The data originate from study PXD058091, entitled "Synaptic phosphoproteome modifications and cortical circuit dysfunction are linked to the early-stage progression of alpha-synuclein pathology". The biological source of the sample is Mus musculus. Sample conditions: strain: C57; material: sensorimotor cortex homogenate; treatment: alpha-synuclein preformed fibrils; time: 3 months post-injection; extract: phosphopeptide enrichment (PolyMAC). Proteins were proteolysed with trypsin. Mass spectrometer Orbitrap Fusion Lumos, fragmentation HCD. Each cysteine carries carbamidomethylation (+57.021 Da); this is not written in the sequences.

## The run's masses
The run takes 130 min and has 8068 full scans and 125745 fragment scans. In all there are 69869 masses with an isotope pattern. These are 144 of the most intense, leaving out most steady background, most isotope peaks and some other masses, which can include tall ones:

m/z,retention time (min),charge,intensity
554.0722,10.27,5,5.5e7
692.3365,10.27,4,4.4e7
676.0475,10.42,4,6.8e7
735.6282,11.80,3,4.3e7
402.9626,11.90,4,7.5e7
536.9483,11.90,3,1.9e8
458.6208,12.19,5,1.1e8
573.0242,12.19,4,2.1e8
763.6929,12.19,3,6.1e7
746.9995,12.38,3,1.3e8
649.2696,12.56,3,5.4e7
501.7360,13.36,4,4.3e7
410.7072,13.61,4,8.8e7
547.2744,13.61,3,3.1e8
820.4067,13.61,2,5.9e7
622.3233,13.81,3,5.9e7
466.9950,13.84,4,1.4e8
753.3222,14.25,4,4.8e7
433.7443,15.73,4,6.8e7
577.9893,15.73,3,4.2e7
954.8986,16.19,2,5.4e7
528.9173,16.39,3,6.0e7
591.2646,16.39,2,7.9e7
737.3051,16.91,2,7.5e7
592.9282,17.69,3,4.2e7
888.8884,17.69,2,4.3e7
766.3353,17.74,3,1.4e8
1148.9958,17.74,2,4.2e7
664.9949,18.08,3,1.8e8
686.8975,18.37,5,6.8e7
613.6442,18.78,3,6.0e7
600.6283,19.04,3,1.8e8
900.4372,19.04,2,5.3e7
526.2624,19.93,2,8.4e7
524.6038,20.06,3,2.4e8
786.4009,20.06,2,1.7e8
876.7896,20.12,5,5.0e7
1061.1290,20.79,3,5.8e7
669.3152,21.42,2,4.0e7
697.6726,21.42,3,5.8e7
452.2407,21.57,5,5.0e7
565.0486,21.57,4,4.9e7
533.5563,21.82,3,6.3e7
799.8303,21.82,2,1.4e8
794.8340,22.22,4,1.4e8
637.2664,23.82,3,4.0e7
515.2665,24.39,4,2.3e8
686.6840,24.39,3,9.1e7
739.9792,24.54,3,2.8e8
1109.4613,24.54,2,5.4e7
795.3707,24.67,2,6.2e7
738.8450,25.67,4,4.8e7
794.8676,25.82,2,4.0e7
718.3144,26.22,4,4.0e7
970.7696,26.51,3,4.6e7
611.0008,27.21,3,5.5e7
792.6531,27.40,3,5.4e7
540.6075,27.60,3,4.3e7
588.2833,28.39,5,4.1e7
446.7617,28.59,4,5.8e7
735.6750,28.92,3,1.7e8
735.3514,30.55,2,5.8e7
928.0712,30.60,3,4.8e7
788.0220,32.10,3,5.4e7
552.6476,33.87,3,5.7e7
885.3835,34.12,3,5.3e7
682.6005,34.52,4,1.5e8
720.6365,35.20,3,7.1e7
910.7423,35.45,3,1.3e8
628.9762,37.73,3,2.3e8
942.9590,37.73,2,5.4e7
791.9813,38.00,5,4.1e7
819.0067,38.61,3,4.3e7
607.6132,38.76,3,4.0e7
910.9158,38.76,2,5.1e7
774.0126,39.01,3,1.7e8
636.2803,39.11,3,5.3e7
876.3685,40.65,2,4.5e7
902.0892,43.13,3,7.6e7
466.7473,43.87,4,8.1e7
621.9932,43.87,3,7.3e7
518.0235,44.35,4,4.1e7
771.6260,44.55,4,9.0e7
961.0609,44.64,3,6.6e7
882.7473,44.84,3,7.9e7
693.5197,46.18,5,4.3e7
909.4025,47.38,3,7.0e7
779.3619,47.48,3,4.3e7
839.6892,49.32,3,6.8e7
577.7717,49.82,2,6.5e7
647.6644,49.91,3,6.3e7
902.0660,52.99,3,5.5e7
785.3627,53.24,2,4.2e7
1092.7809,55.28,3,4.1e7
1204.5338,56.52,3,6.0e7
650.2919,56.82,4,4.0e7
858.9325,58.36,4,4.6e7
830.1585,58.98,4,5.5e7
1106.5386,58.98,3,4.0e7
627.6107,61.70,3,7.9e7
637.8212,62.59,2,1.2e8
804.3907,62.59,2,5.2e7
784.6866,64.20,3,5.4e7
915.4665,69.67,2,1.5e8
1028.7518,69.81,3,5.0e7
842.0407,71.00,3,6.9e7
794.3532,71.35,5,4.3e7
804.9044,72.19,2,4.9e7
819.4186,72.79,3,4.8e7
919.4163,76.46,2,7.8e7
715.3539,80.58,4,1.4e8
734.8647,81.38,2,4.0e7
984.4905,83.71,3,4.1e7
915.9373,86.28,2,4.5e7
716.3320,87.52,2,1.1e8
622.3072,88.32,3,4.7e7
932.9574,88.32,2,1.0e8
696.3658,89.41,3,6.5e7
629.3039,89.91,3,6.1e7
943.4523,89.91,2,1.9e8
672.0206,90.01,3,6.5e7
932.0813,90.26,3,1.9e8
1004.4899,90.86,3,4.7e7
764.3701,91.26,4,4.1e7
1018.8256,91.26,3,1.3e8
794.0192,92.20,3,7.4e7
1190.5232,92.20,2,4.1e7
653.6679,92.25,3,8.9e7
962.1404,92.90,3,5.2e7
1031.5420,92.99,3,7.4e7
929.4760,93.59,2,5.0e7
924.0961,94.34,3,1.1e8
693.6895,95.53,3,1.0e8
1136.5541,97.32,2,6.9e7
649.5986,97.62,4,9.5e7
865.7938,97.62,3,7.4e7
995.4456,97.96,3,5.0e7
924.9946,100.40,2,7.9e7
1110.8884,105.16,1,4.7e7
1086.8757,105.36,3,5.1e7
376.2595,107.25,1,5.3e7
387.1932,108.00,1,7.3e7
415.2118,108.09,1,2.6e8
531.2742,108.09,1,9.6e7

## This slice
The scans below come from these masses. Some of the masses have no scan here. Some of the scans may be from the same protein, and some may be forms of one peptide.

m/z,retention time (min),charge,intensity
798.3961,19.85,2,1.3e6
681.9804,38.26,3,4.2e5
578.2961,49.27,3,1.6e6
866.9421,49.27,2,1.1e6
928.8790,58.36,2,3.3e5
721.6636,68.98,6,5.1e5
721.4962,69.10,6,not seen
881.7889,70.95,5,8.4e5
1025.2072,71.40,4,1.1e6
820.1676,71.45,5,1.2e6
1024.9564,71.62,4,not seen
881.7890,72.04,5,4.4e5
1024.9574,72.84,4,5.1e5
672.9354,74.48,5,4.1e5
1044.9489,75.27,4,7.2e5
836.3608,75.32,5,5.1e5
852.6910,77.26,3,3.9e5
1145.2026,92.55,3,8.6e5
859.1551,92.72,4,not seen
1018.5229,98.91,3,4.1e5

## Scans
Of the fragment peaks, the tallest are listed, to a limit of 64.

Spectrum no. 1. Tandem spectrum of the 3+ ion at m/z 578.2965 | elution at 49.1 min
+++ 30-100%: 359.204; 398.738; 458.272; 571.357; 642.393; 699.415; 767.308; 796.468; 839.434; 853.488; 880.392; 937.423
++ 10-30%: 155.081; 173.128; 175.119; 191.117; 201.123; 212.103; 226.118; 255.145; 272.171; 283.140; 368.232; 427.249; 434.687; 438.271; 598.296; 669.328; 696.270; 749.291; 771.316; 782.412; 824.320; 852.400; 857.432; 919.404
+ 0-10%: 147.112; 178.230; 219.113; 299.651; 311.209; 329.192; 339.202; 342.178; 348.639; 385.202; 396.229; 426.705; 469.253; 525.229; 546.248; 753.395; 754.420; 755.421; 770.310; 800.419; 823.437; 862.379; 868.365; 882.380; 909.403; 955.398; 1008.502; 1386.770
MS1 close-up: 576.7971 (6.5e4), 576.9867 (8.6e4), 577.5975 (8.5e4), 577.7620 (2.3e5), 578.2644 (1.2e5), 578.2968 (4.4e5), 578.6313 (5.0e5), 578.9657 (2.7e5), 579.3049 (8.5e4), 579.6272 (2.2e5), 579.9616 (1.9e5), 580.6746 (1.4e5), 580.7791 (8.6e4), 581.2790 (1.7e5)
Proposed peptide: ATRS[Phospho]AEALGPGALVSPR [0.85]; else AT[Phospho]RSAEALGPGALVSPR [0.15]
These differ only in where the modification sits.
Protein: Rho GTPase-activating protein 23 (Arhgap23, Q69ZH9)
Peak assignments, assuming the first: 155.08 b2-H2O | 175.12 y1 | 212.10 int(GPG) | 226.12 int(PGA) | 255.15 y2-NH3 | 272.17 y2 | 283.14 int(GPGA) | 299.65 b6-H3PO4²⁺ | 329.19 b3 | 339.20 int(ALGP) | 342.18 y3-NH3 | 348.64 b6²⁺ | 359.20 y3 | 398.74 y8²⁺ | 427.25 y9²⁺ | 438.27 int(PGALV) | 458.27 y4 | 469.25 b5-H3PO4 | 546.25 b11²⁺ | 571.36 y5 | 598.30 b6-H3PO4 | 642.39 y6 | 669.33 b7-H3PO4 | 696.27 b6 | 699.42 y7 | 749.29 b7-H2O | 767.31 b7 | 782.41 b8-H3PO4 | 796.47 y8 | 839.43 b9-H3PO4 | 852.40 a8 | 853.49 y9 | 862.38 b8-H2O | 880.39 b8 | 919.40 b9-H2O

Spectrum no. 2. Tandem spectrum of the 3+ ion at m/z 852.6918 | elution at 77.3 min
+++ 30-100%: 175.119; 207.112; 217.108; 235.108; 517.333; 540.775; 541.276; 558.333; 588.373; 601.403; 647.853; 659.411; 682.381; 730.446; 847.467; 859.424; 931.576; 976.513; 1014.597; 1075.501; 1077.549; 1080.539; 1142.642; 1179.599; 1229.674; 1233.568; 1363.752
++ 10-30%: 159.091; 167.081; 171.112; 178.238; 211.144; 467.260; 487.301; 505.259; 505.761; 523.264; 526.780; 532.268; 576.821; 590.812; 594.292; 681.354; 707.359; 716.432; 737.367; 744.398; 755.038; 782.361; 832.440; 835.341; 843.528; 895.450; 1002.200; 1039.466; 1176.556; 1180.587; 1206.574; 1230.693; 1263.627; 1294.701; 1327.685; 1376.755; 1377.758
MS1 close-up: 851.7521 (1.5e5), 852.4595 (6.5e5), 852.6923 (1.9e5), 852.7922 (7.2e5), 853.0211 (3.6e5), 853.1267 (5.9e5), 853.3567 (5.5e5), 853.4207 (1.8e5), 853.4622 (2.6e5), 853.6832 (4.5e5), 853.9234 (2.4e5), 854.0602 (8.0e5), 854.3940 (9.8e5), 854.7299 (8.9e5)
Proposed peptide: SFFTDGS[Phospho]LDSWGTSEDADAPSKR [0.35]; else SFFTDGSLDS[Phospho]WGTSEDADAPSKR [0.25]; else SFFT[Phospho]DGSLDSWGTSEDADAPSKR [0.25]; else other [0.15]
These differ only in where the modification sits.
Protein: Rho GTPase-activating protein 23 (Arhgap23, Q69ZH9)
Peak assignments, assuming the first: 159.09 imm W | 175.12 y1 | 207.11 a2 | 235.11 b2 | 487.30 y4 | 558.33 y5 | 744.40 y7 | 859.42 y8 | 1075.50 y10 | 1176.56 y11 | 1233.57 y12
Probable second peptide in the scan: TKEQASHLGGAVFSGAGNIAAATGLVK/3 at m/z 852.46, with 517.33 y5 | 588.37 y6 | 659.41 y7 | 730.45 y8 | 843.53 y9 | 1014.60 y11 | 1080.54 b11 | 1229.67 y14 | 1376.76 y15

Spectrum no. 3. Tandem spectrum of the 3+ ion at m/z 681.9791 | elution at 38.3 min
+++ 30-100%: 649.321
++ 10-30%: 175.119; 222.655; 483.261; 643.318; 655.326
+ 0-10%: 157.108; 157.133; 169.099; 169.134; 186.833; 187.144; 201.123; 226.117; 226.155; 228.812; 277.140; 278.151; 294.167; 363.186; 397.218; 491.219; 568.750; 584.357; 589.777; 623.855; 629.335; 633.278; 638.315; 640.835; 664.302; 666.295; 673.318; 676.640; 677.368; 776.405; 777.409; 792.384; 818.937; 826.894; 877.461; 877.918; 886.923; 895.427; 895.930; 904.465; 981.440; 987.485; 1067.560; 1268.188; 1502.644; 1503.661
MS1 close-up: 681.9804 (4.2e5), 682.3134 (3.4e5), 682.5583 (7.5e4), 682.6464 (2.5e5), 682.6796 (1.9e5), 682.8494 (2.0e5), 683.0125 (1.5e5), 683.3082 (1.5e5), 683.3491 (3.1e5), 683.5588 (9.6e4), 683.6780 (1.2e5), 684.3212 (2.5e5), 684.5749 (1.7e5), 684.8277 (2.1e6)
Proposed peptide: RHS[Phospho]TSDLSDATFSDIRR [0.95]
Protein: Rho GTPase-activating protein 23 (Arhgap23, Q69ZH9)
Peak assignments: 157.11 y1-H2O | 175.12 y1 | 201.12 int(LS) | 222.66 y3²⁺ | 277.14 b2-NH3 | 294.17 b2 | 363.19 b3-H3PO4 | 397.22 y6²⁺ | 483.26 y8²⁺ | 491.22 b9-H3PO4²⁺ | 629.34 y5-NH3 | 640.84 y11²⁺ | 649.32 p-H3PO4³⁺ | 666.30 b6-H3PO4 | 776.41 y6-NH3 | 792.38 y14²⁺ | 826.89 y15-H3PO4²⁺ | 895.43 y16-H3PO4²⁺ | 895.93 y16-H3PO4²⁺ iso1 | 981.44 b9-H3PO4 | 1502.64 b14-H3PO4

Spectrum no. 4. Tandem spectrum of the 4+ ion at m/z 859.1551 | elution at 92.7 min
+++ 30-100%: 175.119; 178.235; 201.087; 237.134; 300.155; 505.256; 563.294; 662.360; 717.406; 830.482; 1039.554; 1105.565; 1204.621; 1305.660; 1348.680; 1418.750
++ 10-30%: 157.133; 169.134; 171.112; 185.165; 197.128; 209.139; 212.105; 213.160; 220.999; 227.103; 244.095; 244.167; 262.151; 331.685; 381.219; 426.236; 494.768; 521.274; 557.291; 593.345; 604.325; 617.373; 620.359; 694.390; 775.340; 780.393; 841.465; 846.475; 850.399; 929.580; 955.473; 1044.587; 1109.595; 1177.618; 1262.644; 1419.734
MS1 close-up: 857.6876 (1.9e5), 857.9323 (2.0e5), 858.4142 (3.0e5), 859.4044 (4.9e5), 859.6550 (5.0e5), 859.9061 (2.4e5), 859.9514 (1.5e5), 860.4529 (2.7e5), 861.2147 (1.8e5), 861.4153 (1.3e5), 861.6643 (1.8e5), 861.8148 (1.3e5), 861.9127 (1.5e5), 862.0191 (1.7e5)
Proposed peptide: HVPASAVVS[Phospho]SAMNSAPVLGTS[Phospho]PSSPTFTFALSR [0.15]; else HVPASAVVS[Phospho]SAMNSAPVLGTSPSS[Phospho]PTFTFALSR [0.15]; else HVPASAVVSS[Phospho]AMNSAPVLGTS[Phospho]PSSPTFTFALSR [0.10]; else HVPASAVVSS[Phospho]AMNSAPVLGTSPSS[Phospho]PTFTFALSR [0.10]; else other [0.50]
These differ only in where the modification sits.
Protein: Rho GTPase-activating protein 23 (Arhgap23, Q69ZH9), if the peptide is right
Peak assignments, assuming the first: 175.12 y1 | 209.14 a2 | 237.13 b2 | 262.15 y2 | 331.69 b7²⁺ | 381.22 b8²⁺ | 426.24 int(PASAV) | 494.77 b11-H3PO4²⁺ | 563.29 b6 | 593.35 y5 | 662.36 b7 | 694.39 y6 | 841.47 y7 | 1039.55 y9

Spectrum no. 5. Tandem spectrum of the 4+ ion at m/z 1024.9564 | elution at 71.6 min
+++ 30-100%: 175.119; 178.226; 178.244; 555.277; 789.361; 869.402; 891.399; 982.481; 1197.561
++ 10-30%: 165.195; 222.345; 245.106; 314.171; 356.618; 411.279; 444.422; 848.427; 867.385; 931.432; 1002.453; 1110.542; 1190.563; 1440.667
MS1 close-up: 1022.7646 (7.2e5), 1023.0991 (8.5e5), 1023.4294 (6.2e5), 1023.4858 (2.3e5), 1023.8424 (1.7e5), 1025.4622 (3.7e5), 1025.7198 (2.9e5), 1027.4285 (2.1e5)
Proposed peptide: SASQDRLEDVTTHHPWPCS[Phospho]TSQDALSQLGQEGWHR [0.35]; else SASQDRLEDVTTHHPWPCSTS[Phospho]QDALSQLGQEGWHR [0.35]; else SASQDRLEDVTTHHPWPCST[Phospho]SQDALSQLGQEGWHR [0.15]; else other [0.15]
These differ only in where the modification sits.
Protein: Rho GTPase-activating protein 23 (Arhgap23, Q69ZH9)
Peak assignments, assuming the first: 175.12 y1 | 555.28 y4 | 789.36 b14²⁺ | 869.40 y7 | 982.48 y8 | 1002.45 b9 | 1110.54 y9 | 1197.56 y10 | 1440.67 b13

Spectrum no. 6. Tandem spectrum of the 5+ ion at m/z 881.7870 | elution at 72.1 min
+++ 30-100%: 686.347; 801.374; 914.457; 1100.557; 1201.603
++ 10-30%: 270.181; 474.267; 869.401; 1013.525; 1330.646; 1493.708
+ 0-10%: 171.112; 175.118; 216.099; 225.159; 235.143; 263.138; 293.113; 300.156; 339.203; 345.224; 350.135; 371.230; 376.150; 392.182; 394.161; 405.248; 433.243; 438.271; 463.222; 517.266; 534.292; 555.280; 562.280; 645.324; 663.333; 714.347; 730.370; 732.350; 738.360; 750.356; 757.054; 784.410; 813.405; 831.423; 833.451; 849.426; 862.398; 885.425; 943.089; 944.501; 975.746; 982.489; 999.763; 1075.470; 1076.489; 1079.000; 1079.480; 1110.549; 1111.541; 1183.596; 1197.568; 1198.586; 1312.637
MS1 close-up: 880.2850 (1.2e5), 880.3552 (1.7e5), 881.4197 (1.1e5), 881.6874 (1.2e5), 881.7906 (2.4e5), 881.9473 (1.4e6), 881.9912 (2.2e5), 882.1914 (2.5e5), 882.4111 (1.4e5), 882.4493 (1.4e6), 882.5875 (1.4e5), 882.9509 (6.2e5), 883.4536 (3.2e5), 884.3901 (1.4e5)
Proposed peptide: ARS[Phospho]AS[Phospho]QDRLEDVTTHHPWPCSTSQDALSQLGQEGWHR at M+1 [0.10]; else ARS[Phospho]ASQDRLEDVT[Phospho]THHPWPCSTSQDALSQLGQEGWHR at M+1 [0.10]; else ARS[Phospho]ASQDRLEDVTT[Phospho]HHPWPCSTSQDALSQLGQEGWHR at M+1 [0.05]; else ARSAS[Phospho]QDRLEDVT[Phospho]THHPWPCSTSQDALSQLGQEGWHR at M+1 [0.05]; else other [0.70]
These differ only in where the modification sits.
Protein: Rho GTPase-activating protein 23 (Arhgap23, Q69ZH9), if the peptide is right
Peak assignments, assuming the first: 175.12 y1 | 555.28 y4 | 869.40 y7 | 982.49 y8 | 1075.47 b18-H3PO4²⁺ | 1079.00 y19²⁺ | 1110.55 y9 | 1197.57 y10

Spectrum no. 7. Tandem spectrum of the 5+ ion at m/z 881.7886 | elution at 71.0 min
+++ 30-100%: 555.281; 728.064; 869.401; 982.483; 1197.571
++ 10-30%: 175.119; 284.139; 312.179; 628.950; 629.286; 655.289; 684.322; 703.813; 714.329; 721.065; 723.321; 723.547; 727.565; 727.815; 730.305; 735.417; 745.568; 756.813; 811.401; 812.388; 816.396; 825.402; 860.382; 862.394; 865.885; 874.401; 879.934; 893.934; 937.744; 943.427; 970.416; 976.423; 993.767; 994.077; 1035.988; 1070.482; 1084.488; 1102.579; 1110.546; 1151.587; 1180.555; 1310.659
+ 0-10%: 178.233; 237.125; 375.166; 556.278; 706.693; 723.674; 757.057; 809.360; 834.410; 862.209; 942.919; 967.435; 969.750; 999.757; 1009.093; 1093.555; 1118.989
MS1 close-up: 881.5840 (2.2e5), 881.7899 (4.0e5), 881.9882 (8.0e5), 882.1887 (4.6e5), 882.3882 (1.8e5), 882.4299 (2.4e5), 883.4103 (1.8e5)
Proposed peptide: ARS[Phospho]ASQDRLEDVTTHHPWPCS[Phospho]TSQDALSQLGQEGWHR at M+1 [0.15]; else ARS[Phospho]ASQDRLEDVTTHHPWPCSTS[Phospho]QDALSQLGQEGWHR at M+1 [0.15]; else ARSAS[Phospho]QDRLEDVTTHHPWPCS[Phospho]TSQDALSQLGQEGWHR at M+1 [0.10]; else ARSAS[Phospho]QDRLEDVTTHHPWPCSTS[Phospho]QDALSQLGQEGWHR at M+1 [0.10]; else other [0.50]
These differ only in where the modification sits.
Protein: Rho GTPase-activating protein 23 (Arhgap23, Q69ZH9), if the peptide is right
Peak assignments, assuming the first: 175.12 y1 | 284.14 int(PW) | 312.18 y2 | 555.28 y4 | 628.95 b16³⁺ | 629.29 b16³⁺ iso1 | 655.29 b11²⁺ | 684.32 y5 | 723.32 b18³⁺ | 812.39 y6 | 825.40 b15-H3PO4²⁺ | 865.89 b15-NH3²⁺ | 869.40 y7 | 874.40 b15²⁺ | 893.93 b16-H3PO4²⁺ | 942.92 b16²⁺ | 943.43 b16²⁺ iso1 | 982.48 y8 | 1084.49 b18²⁺ | 1110.55 y9 | 1118.99 y19²⁺ | 1180.56 y10-NH3 | 1197.57 y10 | 1310.66 y11

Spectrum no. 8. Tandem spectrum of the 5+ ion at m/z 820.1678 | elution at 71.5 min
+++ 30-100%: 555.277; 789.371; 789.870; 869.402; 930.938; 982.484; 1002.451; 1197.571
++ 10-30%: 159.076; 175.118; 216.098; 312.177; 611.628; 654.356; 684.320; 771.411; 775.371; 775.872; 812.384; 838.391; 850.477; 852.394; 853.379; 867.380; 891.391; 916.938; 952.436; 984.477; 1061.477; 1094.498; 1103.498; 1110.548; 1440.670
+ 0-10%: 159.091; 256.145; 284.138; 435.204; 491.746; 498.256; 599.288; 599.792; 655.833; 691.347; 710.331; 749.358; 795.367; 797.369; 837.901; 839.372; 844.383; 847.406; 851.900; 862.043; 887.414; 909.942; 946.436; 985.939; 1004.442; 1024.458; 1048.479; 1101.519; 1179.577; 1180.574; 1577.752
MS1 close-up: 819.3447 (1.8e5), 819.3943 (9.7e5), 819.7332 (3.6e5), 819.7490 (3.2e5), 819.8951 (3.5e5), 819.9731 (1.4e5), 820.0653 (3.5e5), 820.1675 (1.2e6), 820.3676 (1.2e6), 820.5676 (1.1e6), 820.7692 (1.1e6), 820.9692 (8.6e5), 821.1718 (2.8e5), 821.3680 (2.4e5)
Proposed peptide: SASQDRLEDVTTHHPWPCSTS[Phospho]QDALSQLGQEGWHR [0.80]; else SASQDRLEDVTTHHPWPCS[Phospho]TSQDALSQLGQEGWHR [0.15]; else SASQDRLEDVTTHHPWPCST[Phospho]SQDALSQLGQEGWHR [0.05]
These differ only in where the modification sits.
Protein: Rho GTPase-activating protein 23 (Arhgap23, Q69ZH9)
Peak assignments, assuming the first: 159.08 b2 | 159.09 imm W | 175.12 y1 | 216.10 int(SQ) | 256.15 int(PW-CO) | 284.14 int(PW) | 312.18 y2 | 435.20 y7²⁺ | 491.75 y8²⁺ | 498.26 y3 | 555.28 y4 | 599.29 y10²⁺ | 599.79 y10²⁺ iso1 | 655.83 y11²⁺ | 684.32 y5 | 691.35 y12²⁺ | 789.37 b14²⁺ | 789.87 b14²⁺ iso1 | 812.38 y6 | 837.90 b15²⁺ | 847.41 y15-H3PO4²⁺ | 869.40 y7 | 887.41 b8 | 930.94 b16²⁺ | 982.48 y8 | 1002.45 b9 | 1101.52 b10 | 1110.55 y9 | 1179.58 y10-H2O | 1180.57 y10-H2O iso1 | 1197.57 y10 | 1440.67 b13 | 1577.75 b14

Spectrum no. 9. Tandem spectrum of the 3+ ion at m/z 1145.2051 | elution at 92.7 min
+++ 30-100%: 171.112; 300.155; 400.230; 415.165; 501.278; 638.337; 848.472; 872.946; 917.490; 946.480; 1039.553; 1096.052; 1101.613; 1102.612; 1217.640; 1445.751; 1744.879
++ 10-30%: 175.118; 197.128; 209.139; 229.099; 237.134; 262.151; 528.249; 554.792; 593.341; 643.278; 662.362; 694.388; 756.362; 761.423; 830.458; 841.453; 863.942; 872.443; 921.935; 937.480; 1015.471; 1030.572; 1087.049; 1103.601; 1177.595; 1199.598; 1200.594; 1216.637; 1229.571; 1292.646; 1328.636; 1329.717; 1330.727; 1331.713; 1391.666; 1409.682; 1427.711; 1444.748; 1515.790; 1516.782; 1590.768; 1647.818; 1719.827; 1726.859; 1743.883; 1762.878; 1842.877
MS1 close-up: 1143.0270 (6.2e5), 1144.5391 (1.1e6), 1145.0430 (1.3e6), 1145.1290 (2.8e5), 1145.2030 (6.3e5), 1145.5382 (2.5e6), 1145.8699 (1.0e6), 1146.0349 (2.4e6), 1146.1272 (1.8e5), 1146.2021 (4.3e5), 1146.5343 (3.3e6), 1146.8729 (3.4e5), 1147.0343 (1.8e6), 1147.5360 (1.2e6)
Proposed peptide: HVPASAVVSSAMNSAPVLGTS[Phospho]PSS[Phospho]PTFTFALSR [0.55]; else HVPASAVVSSAMNSAPVLGT[Phospho]SPSS[Phospho]PTFTFALSR [0.10]; else HVPASAVVSS[Phospho]AMNSAPVLGTSPSS[Phospho]PTFTFALSR [0.05]; else other [0.30]
These differ only in where the modification sits.
Protein: Rho GTPase-activating protein 23 (Arhgap23, Q69ZH9), if the peptide is right
Peak assignments, assuming the first: 175.12 y1 | 209.14 a2 | 237.13 b2 | 262.15 y2 | 554.79 y10-H3PO4²⁺ | 593.34 y5 | 662.36 b7 | 694.39 y6 | 761.42 b8 | 830.46 b9-H2O | 841.45 y7 | 848.47 b9 | 917.49 b10-H2O | 1039.55 y9 | 1292.65 y12-H3PO4 | 1391.67 b15-H2O | 1409.68 b15
Probable second peptide in the scan: WGEAGAEYVVESTGVFTTMEK/2 at m/z 1146.03, with 756.36 y6 | 1229.57 y11 | 1328.64 y12 | 1427.71 y13 | 1590.77 y14

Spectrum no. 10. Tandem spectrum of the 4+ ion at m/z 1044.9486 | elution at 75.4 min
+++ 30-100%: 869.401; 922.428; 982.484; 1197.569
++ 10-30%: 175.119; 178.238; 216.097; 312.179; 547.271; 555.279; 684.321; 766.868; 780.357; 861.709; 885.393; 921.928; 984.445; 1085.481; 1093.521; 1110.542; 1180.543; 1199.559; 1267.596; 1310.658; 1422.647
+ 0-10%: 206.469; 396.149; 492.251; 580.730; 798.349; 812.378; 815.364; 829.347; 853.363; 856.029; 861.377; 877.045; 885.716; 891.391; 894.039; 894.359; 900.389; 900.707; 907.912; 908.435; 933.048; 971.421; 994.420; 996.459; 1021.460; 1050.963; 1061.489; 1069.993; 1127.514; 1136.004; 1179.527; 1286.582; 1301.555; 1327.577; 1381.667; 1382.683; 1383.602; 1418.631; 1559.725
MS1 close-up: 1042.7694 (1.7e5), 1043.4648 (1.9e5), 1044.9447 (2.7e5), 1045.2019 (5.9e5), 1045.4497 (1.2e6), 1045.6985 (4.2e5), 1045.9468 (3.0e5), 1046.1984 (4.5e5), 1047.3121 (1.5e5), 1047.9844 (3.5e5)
Proposed peptide: S[Phospho]ASQDRLEDVTTHHPWPCS[Phospho]TSQDALSQLGQEGWHR [0.20]; else SAS[Phospho]QDRLEDVTTHHPWPCS[Phospho]TSQDALSQLGQEGWHR [0.20]; else SAS[Phospho]QDRLEDVTTHHPWPCSTS[Phospho]QDALSQLGQEGWHR [0.15]; else S[Phospho]ASQDRLEDVTTHHPWPCSTS[Phospho]QDALSQLGQEGWHR [0.15]; else other [0.30]
These differ only in where the modification sits.
Protein: Rho GTPase-activating protein 23 (Arhgap23, Q69ZH9), if the peptide is right
Peak assignments, assuming the first: 175.12 y1 | 216.10 int(SQ) | 312.18 y2 | 555.28 y4 | 684.32 y5 | 780.36 b14-H3PO4²⁺ | 812.38 y6 | 829.35 b14²⁺ | 869.40 y7 | 894.36 b22³⁺ | 921.93 b16-H3PO4²⁺ | 922.43 b16-H3PO4²⁺ iso1 | 982.48 y8 | 984.45 b9-H3PO4 | 1021.46 y18-H3PO4²⁺ | 1069.99 y19-H3PO4²⁺ | 1093.52 y9-NH3 | 1110.54 y9 | 1180.54 y10-NH3 | 1197.57 y10 | 1310.66 y11 | 1422.65 b13-H3PO4 | 1559.73 b14-H3PO4

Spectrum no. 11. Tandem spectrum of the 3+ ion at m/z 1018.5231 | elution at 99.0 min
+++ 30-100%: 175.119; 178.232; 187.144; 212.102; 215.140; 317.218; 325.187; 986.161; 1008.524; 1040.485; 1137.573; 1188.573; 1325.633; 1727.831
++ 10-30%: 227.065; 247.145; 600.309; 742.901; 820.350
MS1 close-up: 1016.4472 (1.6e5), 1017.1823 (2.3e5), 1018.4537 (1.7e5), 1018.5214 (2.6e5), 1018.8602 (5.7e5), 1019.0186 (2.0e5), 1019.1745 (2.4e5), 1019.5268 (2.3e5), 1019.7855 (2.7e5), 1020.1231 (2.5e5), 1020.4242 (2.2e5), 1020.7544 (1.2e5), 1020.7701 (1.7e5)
Proposed peptide: LTPNLQYFVLHSIAMTSETTSSTVDGLK [0.60]; else other [0.40]
Protein: Rab proteins geranylgeranyltransferase component A 1 (Chm, Q9QXG2), if the peptide is right
Peak assignments: 187.14 a2 | 215.14 b2 | 317.22 y3 | 325.19 int(PNL) | 1008.52 y10 | 1137.57 y11 | 1325.63 y13 | 1727.83 y17

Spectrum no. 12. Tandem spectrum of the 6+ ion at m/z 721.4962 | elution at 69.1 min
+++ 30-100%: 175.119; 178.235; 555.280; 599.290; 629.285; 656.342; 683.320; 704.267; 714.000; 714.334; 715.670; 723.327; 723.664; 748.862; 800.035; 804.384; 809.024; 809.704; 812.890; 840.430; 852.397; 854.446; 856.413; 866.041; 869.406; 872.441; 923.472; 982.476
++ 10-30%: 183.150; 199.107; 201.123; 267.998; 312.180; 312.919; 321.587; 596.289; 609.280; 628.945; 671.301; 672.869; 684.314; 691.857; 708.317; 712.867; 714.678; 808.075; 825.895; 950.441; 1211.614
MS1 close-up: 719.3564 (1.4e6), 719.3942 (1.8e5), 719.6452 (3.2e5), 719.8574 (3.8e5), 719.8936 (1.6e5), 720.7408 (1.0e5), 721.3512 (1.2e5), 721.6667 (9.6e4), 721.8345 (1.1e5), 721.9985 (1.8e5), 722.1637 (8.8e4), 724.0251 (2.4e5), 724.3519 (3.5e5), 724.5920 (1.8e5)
Proposed peptide: ARSASQDRLEDVT[Phospho]THHPWPCSTSQDALSQLGQEGWHR [0.20]; else ARSAS[Phospho]QDRLEDVTTHHPWPCSTSQDALSQLGQEGWHR [0.20]; else ARSASQDRLEDVTT[Phospho]HHPWPCSTSQDALSQLGQEGWHR [0.20]; else ARS[Phospho]ASQDRLEDVTTHHPWPCSTSQDALSQLGQEGWHR [0.20]; else other [0.20]
These differ only in where the modification sits.
Protein: Rho GTPase-activating protein 23 (Arhgap23, Q69ZH9), if the peptide is right
Peak assignments, assuming the first: 175.12 y1 | 201.12 int(LS) | 312.18 y2 | 555.28 y4 | 599.29 y10²⁺ | 628.95 b16³⁺ | 629.29 b16³⁺ iso1 | 684.31 y5 | 723.33 b18³⁺ | 723.66 b18³⁺ iso1 | 748.86 y13²⁺ | 804.38 y14-NH3²⁺ | 809.02 b20³⁺ | 812.89 y14²⁺ | 856.41 y15²⁺ | 869.41 y7 | 872.44 b8 | 950.44 y17²⁺ | 982.48 y8

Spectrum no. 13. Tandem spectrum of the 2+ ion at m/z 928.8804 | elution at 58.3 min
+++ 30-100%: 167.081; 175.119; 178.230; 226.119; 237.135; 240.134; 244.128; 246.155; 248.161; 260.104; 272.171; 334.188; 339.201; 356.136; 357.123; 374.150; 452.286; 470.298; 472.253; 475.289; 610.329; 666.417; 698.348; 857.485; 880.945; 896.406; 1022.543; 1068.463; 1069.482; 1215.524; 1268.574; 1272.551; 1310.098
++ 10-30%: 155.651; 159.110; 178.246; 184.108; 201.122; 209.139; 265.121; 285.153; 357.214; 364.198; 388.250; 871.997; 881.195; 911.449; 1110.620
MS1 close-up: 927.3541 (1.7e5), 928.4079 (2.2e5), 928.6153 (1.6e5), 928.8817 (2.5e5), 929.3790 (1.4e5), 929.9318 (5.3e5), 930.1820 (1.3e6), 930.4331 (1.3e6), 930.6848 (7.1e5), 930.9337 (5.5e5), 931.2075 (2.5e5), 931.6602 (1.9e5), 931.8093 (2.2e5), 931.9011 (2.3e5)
Proposed peptide: QMNLGFGDES[Phospho]PEPEAR [0.99]
Protein: Rho GTPase-activating protein 23 (Arhgap23, Q69ZH9)
Peak assignments: 175.12 y1 | 246.16 y2 | 260.10 b2 | 356.14 b3-H2O | 357.12 b3-NH3 | 374.15 b3 | 472.25 y4 | 698.35 y6 | 896.41 y8-H3PO4 | 1068.46 y10-H3PO4 | 1215.52 y11-H3PO4 | 1272.55 y12-H3PO4

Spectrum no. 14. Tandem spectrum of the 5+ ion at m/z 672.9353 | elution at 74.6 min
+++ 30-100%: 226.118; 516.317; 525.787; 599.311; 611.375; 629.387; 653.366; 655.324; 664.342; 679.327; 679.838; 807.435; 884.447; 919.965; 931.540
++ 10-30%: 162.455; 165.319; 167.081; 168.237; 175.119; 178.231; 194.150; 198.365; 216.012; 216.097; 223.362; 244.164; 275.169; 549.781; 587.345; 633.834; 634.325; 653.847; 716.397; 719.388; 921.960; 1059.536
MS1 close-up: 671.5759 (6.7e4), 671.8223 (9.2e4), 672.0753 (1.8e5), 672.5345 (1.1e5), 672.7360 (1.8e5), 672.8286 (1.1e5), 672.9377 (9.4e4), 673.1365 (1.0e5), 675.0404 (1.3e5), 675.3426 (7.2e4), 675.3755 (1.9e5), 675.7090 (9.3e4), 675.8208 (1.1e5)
Proposed peptide: DKTIQHVEVFCYASQDLHKDVEEAGALQK at M+2 [0.90]
Protein: Rab proteins geranylgeranyltransferase component A 1 (Chm, Q9QXG2)
Peak assignments: 216.10 int(SQ) | 226.12 b2-H2O | 275.17 y2 | 516.32 y5 | 525.79 b9²⁺ | 587.35 y6 | 599.31 b10²⁺ | 653.85 y12-H2O²⁺ | 679.33 b11²⁺ | 716.40 y7 | 719.39 y13²⁺ | 884.45 y16²⁺ | 919.97 y17²⁺ | 1059.54 y10

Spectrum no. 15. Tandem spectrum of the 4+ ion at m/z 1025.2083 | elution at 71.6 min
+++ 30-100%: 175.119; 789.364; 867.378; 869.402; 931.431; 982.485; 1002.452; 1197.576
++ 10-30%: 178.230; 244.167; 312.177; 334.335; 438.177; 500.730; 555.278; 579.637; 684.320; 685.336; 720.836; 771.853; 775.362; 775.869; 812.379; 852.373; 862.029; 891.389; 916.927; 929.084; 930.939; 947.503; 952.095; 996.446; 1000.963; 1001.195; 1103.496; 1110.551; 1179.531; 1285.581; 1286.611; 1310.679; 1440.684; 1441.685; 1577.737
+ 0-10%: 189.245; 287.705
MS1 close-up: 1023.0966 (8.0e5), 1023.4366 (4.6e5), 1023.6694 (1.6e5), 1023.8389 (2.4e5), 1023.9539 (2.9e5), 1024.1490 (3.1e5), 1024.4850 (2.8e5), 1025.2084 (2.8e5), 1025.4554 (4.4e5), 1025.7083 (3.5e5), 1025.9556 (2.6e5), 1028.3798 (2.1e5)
Proposed peptide: SASQDRLEDVTTHHPWPCS[Phospho]TSQDALSQLGQEGWHR at M+1 [0.35]; else SASQDRLEDVTTHHPWPCSTS[Phospho]QDALSQLGQEGWHR at M+1 [0.35]; else SASQDRLEDVTTHHPWPCST[Phospho]SQDALSQLGQEGWHR at M+1 [0.20]
These differ only in where the modification sits.
Protein: Rho GTPase-activating protein 23 (Arhgap23, Q69ZH9)
Peak assignments, assuming the first: 175.12 y1 | 312.18 y2 | 555.28 y4 | 684.32 y5 | 720.84 b13²⁺ | 789.36 b14²⁺ | 812.38 y6 | 852.37 y7-NH3 | 869.40 y7 | 930.94 b16²⁺ | 982.49 y8 | 1002.45 b9 | 1110.55 y9 | 1197.58 y10 | 1285.58 b12-H2O | 1286.61 b12-NH3 | 1310.68 y11 | 1440.68 b13 | 1441.69 b13 iso1 | 1577.74 b14

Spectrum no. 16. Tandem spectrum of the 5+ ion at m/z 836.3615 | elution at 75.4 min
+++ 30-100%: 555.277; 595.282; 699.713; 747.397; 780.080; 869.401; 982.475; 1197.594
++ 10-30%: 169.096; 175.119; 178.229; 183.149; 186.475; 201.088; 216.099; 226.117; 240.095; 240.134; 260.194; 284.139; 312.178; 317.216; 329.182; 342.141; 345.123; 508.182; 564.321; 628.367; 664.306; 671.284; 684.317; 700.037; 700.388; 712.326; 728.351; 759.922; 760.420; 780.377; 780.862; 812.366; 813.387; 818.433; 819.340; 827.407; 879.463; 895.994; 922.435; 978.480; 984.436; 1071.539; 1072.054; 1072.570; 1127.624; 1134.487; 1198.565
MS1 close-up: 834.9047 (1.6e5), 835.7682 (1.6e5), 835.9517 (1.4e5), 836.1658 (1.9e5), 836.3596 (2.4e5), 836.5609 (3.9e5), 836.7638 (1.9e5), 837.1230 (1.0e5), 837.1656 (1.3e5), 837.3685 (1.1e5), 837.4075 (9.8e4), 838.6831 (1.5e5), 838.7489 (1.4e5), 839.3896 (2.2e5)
Proposed peptide: S[Phospho]ASQDRLEDVTTHHPWPCSTS[Phospho]QDALSQLGQEGWHR at M+1 [0.15]; else S[Phospho]ASQDRLEDVTTHHPWPCS[Phospho]TSQDALSQLGQEGWHR at M+1 [0.15]; else S[Phospho]ASQDRLEDVT[Phospho]THHPWPCSTSQDALSQLGQEGWHR at M+1 [0.10]; else S[Phospho]ASQDRLEDVTTHHPWPCST[Phospho]SQDALSQLGQEGWHR at M+1 [0.10]; else other [0.50]
These differ only in where the modification sits.
Protein: Rho GTPase-activating protein 23 (Arhgap23, Q69ZH9), if the peptide is right
Peak assignments, assuming the first: 175.12 y1 | 312.18 y2 | 329.18 int(LSQ) | 345.12 int(PCS) | 555.28 y4 | 684.32 y5 | 780.38 b14-H3PO4²⁺ | 812.37 y6 | 869.40 y7 | 982.48 y8 | 984.44 b9-H3PO4 | 1197.59 y10

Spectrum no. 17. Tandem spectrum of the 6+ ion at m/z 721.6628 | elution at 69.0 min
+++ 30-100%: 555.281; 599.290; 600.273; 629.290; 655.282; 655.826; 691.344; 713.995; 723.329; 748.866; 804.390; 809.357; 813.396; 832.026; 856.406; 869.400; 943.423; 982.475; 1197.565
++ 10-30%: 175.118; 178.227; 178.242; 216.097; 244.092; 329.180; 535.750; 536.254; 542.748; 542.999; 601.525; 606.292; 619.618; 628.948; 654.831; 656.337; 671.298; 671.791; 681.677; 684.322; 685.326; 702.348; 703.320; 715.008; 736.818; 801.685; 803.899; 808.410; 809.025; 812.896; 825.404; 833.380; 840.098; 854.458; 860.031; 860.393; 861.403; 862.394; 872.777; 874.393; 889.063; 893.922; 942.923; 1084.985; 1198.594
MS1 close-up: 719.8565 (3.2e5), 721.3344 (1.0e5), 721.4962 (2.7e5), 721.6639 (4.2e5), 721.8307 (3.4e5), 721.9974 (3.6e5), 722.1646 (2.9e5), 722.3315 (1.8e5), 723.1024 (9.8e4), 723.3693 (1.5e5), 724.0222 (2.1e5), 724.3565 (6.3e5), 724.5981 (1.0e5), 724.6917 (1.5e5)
Proposed peptide: ARS[Phospho]ASQDRLEDVTTHHPWPCSTSQDALSQLGQEGWHR at M+1 [0.45]; else ARSAS[Phospho]QDRLEDVTTHHPWPCSTSQDALSQLGQEGWHR at M+1 [0.40]
These differ only in where the modification sits.
Protein: Rho GTPase-activating protein 23 (Arhgap23, Q69ZH9)
Peak assignments, assuming the first: 175.12 y1 | 216.10 int(SQ) | 244.09 int(QD) | 329.18 int(LSQ) | 555.28 y4 | 599.29 y10²⁺ | 606.29 b11-H3PO4²⁺ | 628.95 b16³⁺ | 655.28 b11²⁺ | 655.83 y11²⁺ | 684.32 y5 | 685.33 y5 iso1 | 691.34 y12²⁺ | 723.33 b18³⁺ | 748.87 y13²⁺ | 803.90 y14-H2O²⁺ | 804.39 y14-NH3²⁺ | 809.03 b20³⁺ | 809.36 b20³⁺ iso1 | 812.90 y14²⁺ | 813.40 y14²⁺ iso1 | 825.40 b15-H3PO4²⁺ | 856.41 y15²⁺ | 869.40 y7 | 874.39 b15²⁺ | 893.92 b16-H3PO4²⁺ | 942.92 b16²⁺ | 943.42 b24³⁺ | 982.48 y8 | 1197.57 y10

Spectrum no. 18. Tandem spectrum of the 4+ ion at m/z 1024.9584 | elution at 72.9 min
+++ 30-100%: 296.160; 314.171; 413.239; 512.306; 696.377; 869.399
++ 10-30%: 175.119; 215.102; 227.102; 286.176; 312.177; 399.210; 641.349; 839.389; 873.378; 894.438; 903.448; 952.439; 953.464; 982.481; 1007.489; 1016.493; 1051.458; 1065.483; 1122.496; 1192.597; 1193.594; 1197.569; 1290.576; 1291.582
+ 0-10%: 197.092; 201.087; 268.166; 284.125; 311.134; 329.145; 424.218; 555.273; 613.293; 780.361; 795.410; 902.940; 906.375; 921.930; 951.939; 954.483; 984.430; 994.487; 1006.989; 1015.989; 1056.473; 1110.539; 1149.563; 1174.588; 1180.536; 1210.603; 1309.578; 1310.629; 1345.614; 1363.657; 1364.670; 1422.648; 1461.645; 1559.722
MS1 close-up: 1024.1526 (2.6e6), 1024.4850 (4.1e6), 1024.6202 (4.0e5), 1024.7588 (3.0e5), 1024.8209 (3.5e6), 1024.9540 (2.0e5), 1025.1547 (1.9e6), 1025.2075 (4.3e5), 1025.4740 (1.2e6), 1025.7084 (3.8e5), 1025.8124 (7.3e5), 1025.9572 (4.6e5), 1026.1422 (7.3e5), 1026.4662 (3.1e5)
Proposed peptide: S[Phospho]ASQDRLEDVTTHHPWPCSTSQDALSQLGQEGWHR [0.65]; else SAS[Phospho]QDRLEDVTTHHPWPCSTSQDALSQLGQEGWHR [0.20]; else other [0.15]
These differ only in where the modification sits.
Protein: Rho GTPase-activating protein 23 (Arhgap23, Q69ZH9)
Peak assignments, assuming the first: 175.12 y1 | 312.18 y2 | 555.27 y4 | 780.36 b14-H3PO4²⁺ | 869.40 y7 | 921.93 b16-H3PO4²⁺ | 982.48 y8 | 984.43 b9-H3PO4 | 1110.54 y9 | 1180.54 y10-NH3 | 1197.57 y10 | 1309.58 b23-H3PO4²⁺ | 1364.67 y12-NH3 | 1422.65 b13-H3PO4 | 1559.72 b14-H3PO4

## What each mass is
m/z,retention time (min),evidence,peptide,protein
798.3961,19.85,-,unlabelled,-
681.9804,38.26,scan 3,RHS[Phospho]TSDLSDATFSDIRR,Arhgap23
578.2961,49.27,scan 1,ATRS[Phospho]AEALGPGALVSPR (site uncertain),Arhgap23
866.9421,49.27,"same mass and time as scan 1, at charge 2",ATRS[Phospho]AEALGPGALVSPR (site uncertain),Arhgap23
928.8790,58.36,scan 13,QMNLGFGDES[Phospho]PEPEAR,Arhgap23
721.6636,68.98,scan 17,ARS[Phospho]ASQDRLEDVTTHHPWPCSTSQDALSQLGQEGWHR at M+1 (site uncertain),Arhgap23
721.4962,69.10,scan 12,ARSASQDRLEDVT[Phospho]THHPWPCSTSQDALSQLGQEGWHR (only a guess),"Arhgap23, if the peptide is right"
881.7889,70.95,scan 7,ARS[Phospho]ASQDRLEDVTTHHPWPCS[Phospho]TSQDALSQLGQEGWHR at M+1 (only a guess),"Arhgap23, if the peptide is right"
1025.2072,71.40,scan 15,SASQDRLEDVTTHHPWPCS[Phospho]TSQDALSQLGQEGWHR at M+1 (site uncertain),Arhgap23
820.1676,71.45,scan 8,SASQDRLEDVTTHHPWPCSTS[Phospho]QDALSQLGQEGWHR (site uncertain),Arhgap23
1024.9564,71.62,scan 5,SASQDRLEDVTTHHPWPCS[Phospho]TSQDALSQLGQEGWHR (site uncertain),Arhgap23
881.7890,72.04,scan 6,ARS[Phospho]AS[Phospho]QDRLEDVTTHHPWPCSTSQDALSQLGQEGWHR at M+1 (only a guess),"Arhgap23, if the peptide is right"
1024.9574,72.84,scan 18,S[Phospho]ASQDRLEDVTTHHPWPCSTSQDALSQLGQEGWHR (site uncertain),Arhgap23
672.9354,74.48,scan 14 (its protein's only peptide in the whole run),DKTIQHVEVFCYASQDLHKDVEEAGALQK at M+2,Chm (rests on one peptide)
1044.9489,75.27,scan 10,S[Phospho]ASQDRLEDVTTHHPWPCS[Phospho]TSQDALSQLGQEGWHR (only a guess),"Arhgap23, if the peptide is right"
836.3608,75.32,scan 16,S[Phospho]ASQDRLEDVTTHHPWPCSTS[Phospho]QDALSQLGQEGWHR at M+1 (only a guess),"Arhgap23, if the peptide is right"
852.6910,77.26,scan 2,SFFTDGS[Phospho]LDSWGTSEDADAPSKR (site uncertain),Arhgap23
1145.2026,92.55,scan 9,HVPASAVVSSAMNSAPVLGTS[Phospho]PSS[Phospho]PTFTFALSR (uncertain),"Arhgap23, if the peptide is right"
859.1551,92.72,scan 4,HVPASAVVS[Phospho]SAMNSAPVLGTS[Phospho]PSSPTFTFALSR (only a guess),"Arhgap23, if the peptide is right"
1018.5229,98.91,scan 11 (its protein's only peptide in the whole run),LTPNLQYFVLHSIAMTSETTSSTVDGLK (uncertain),"Chm, if the peptide is right (rests on one peptide)"

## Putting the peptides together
- Scans 1, 2, 3, 5, 8, 13, 15, 17 and 18: 6 peptides of Rho GTPase-activating protein 23 (Arhgap23, Q69ZH9). These scans cover residues 312-348, 358-374, 506-521 and 649-687 of its 1483 residues. Scans 4, 6, 7, 9, 10, 12 and 16 may belong here too.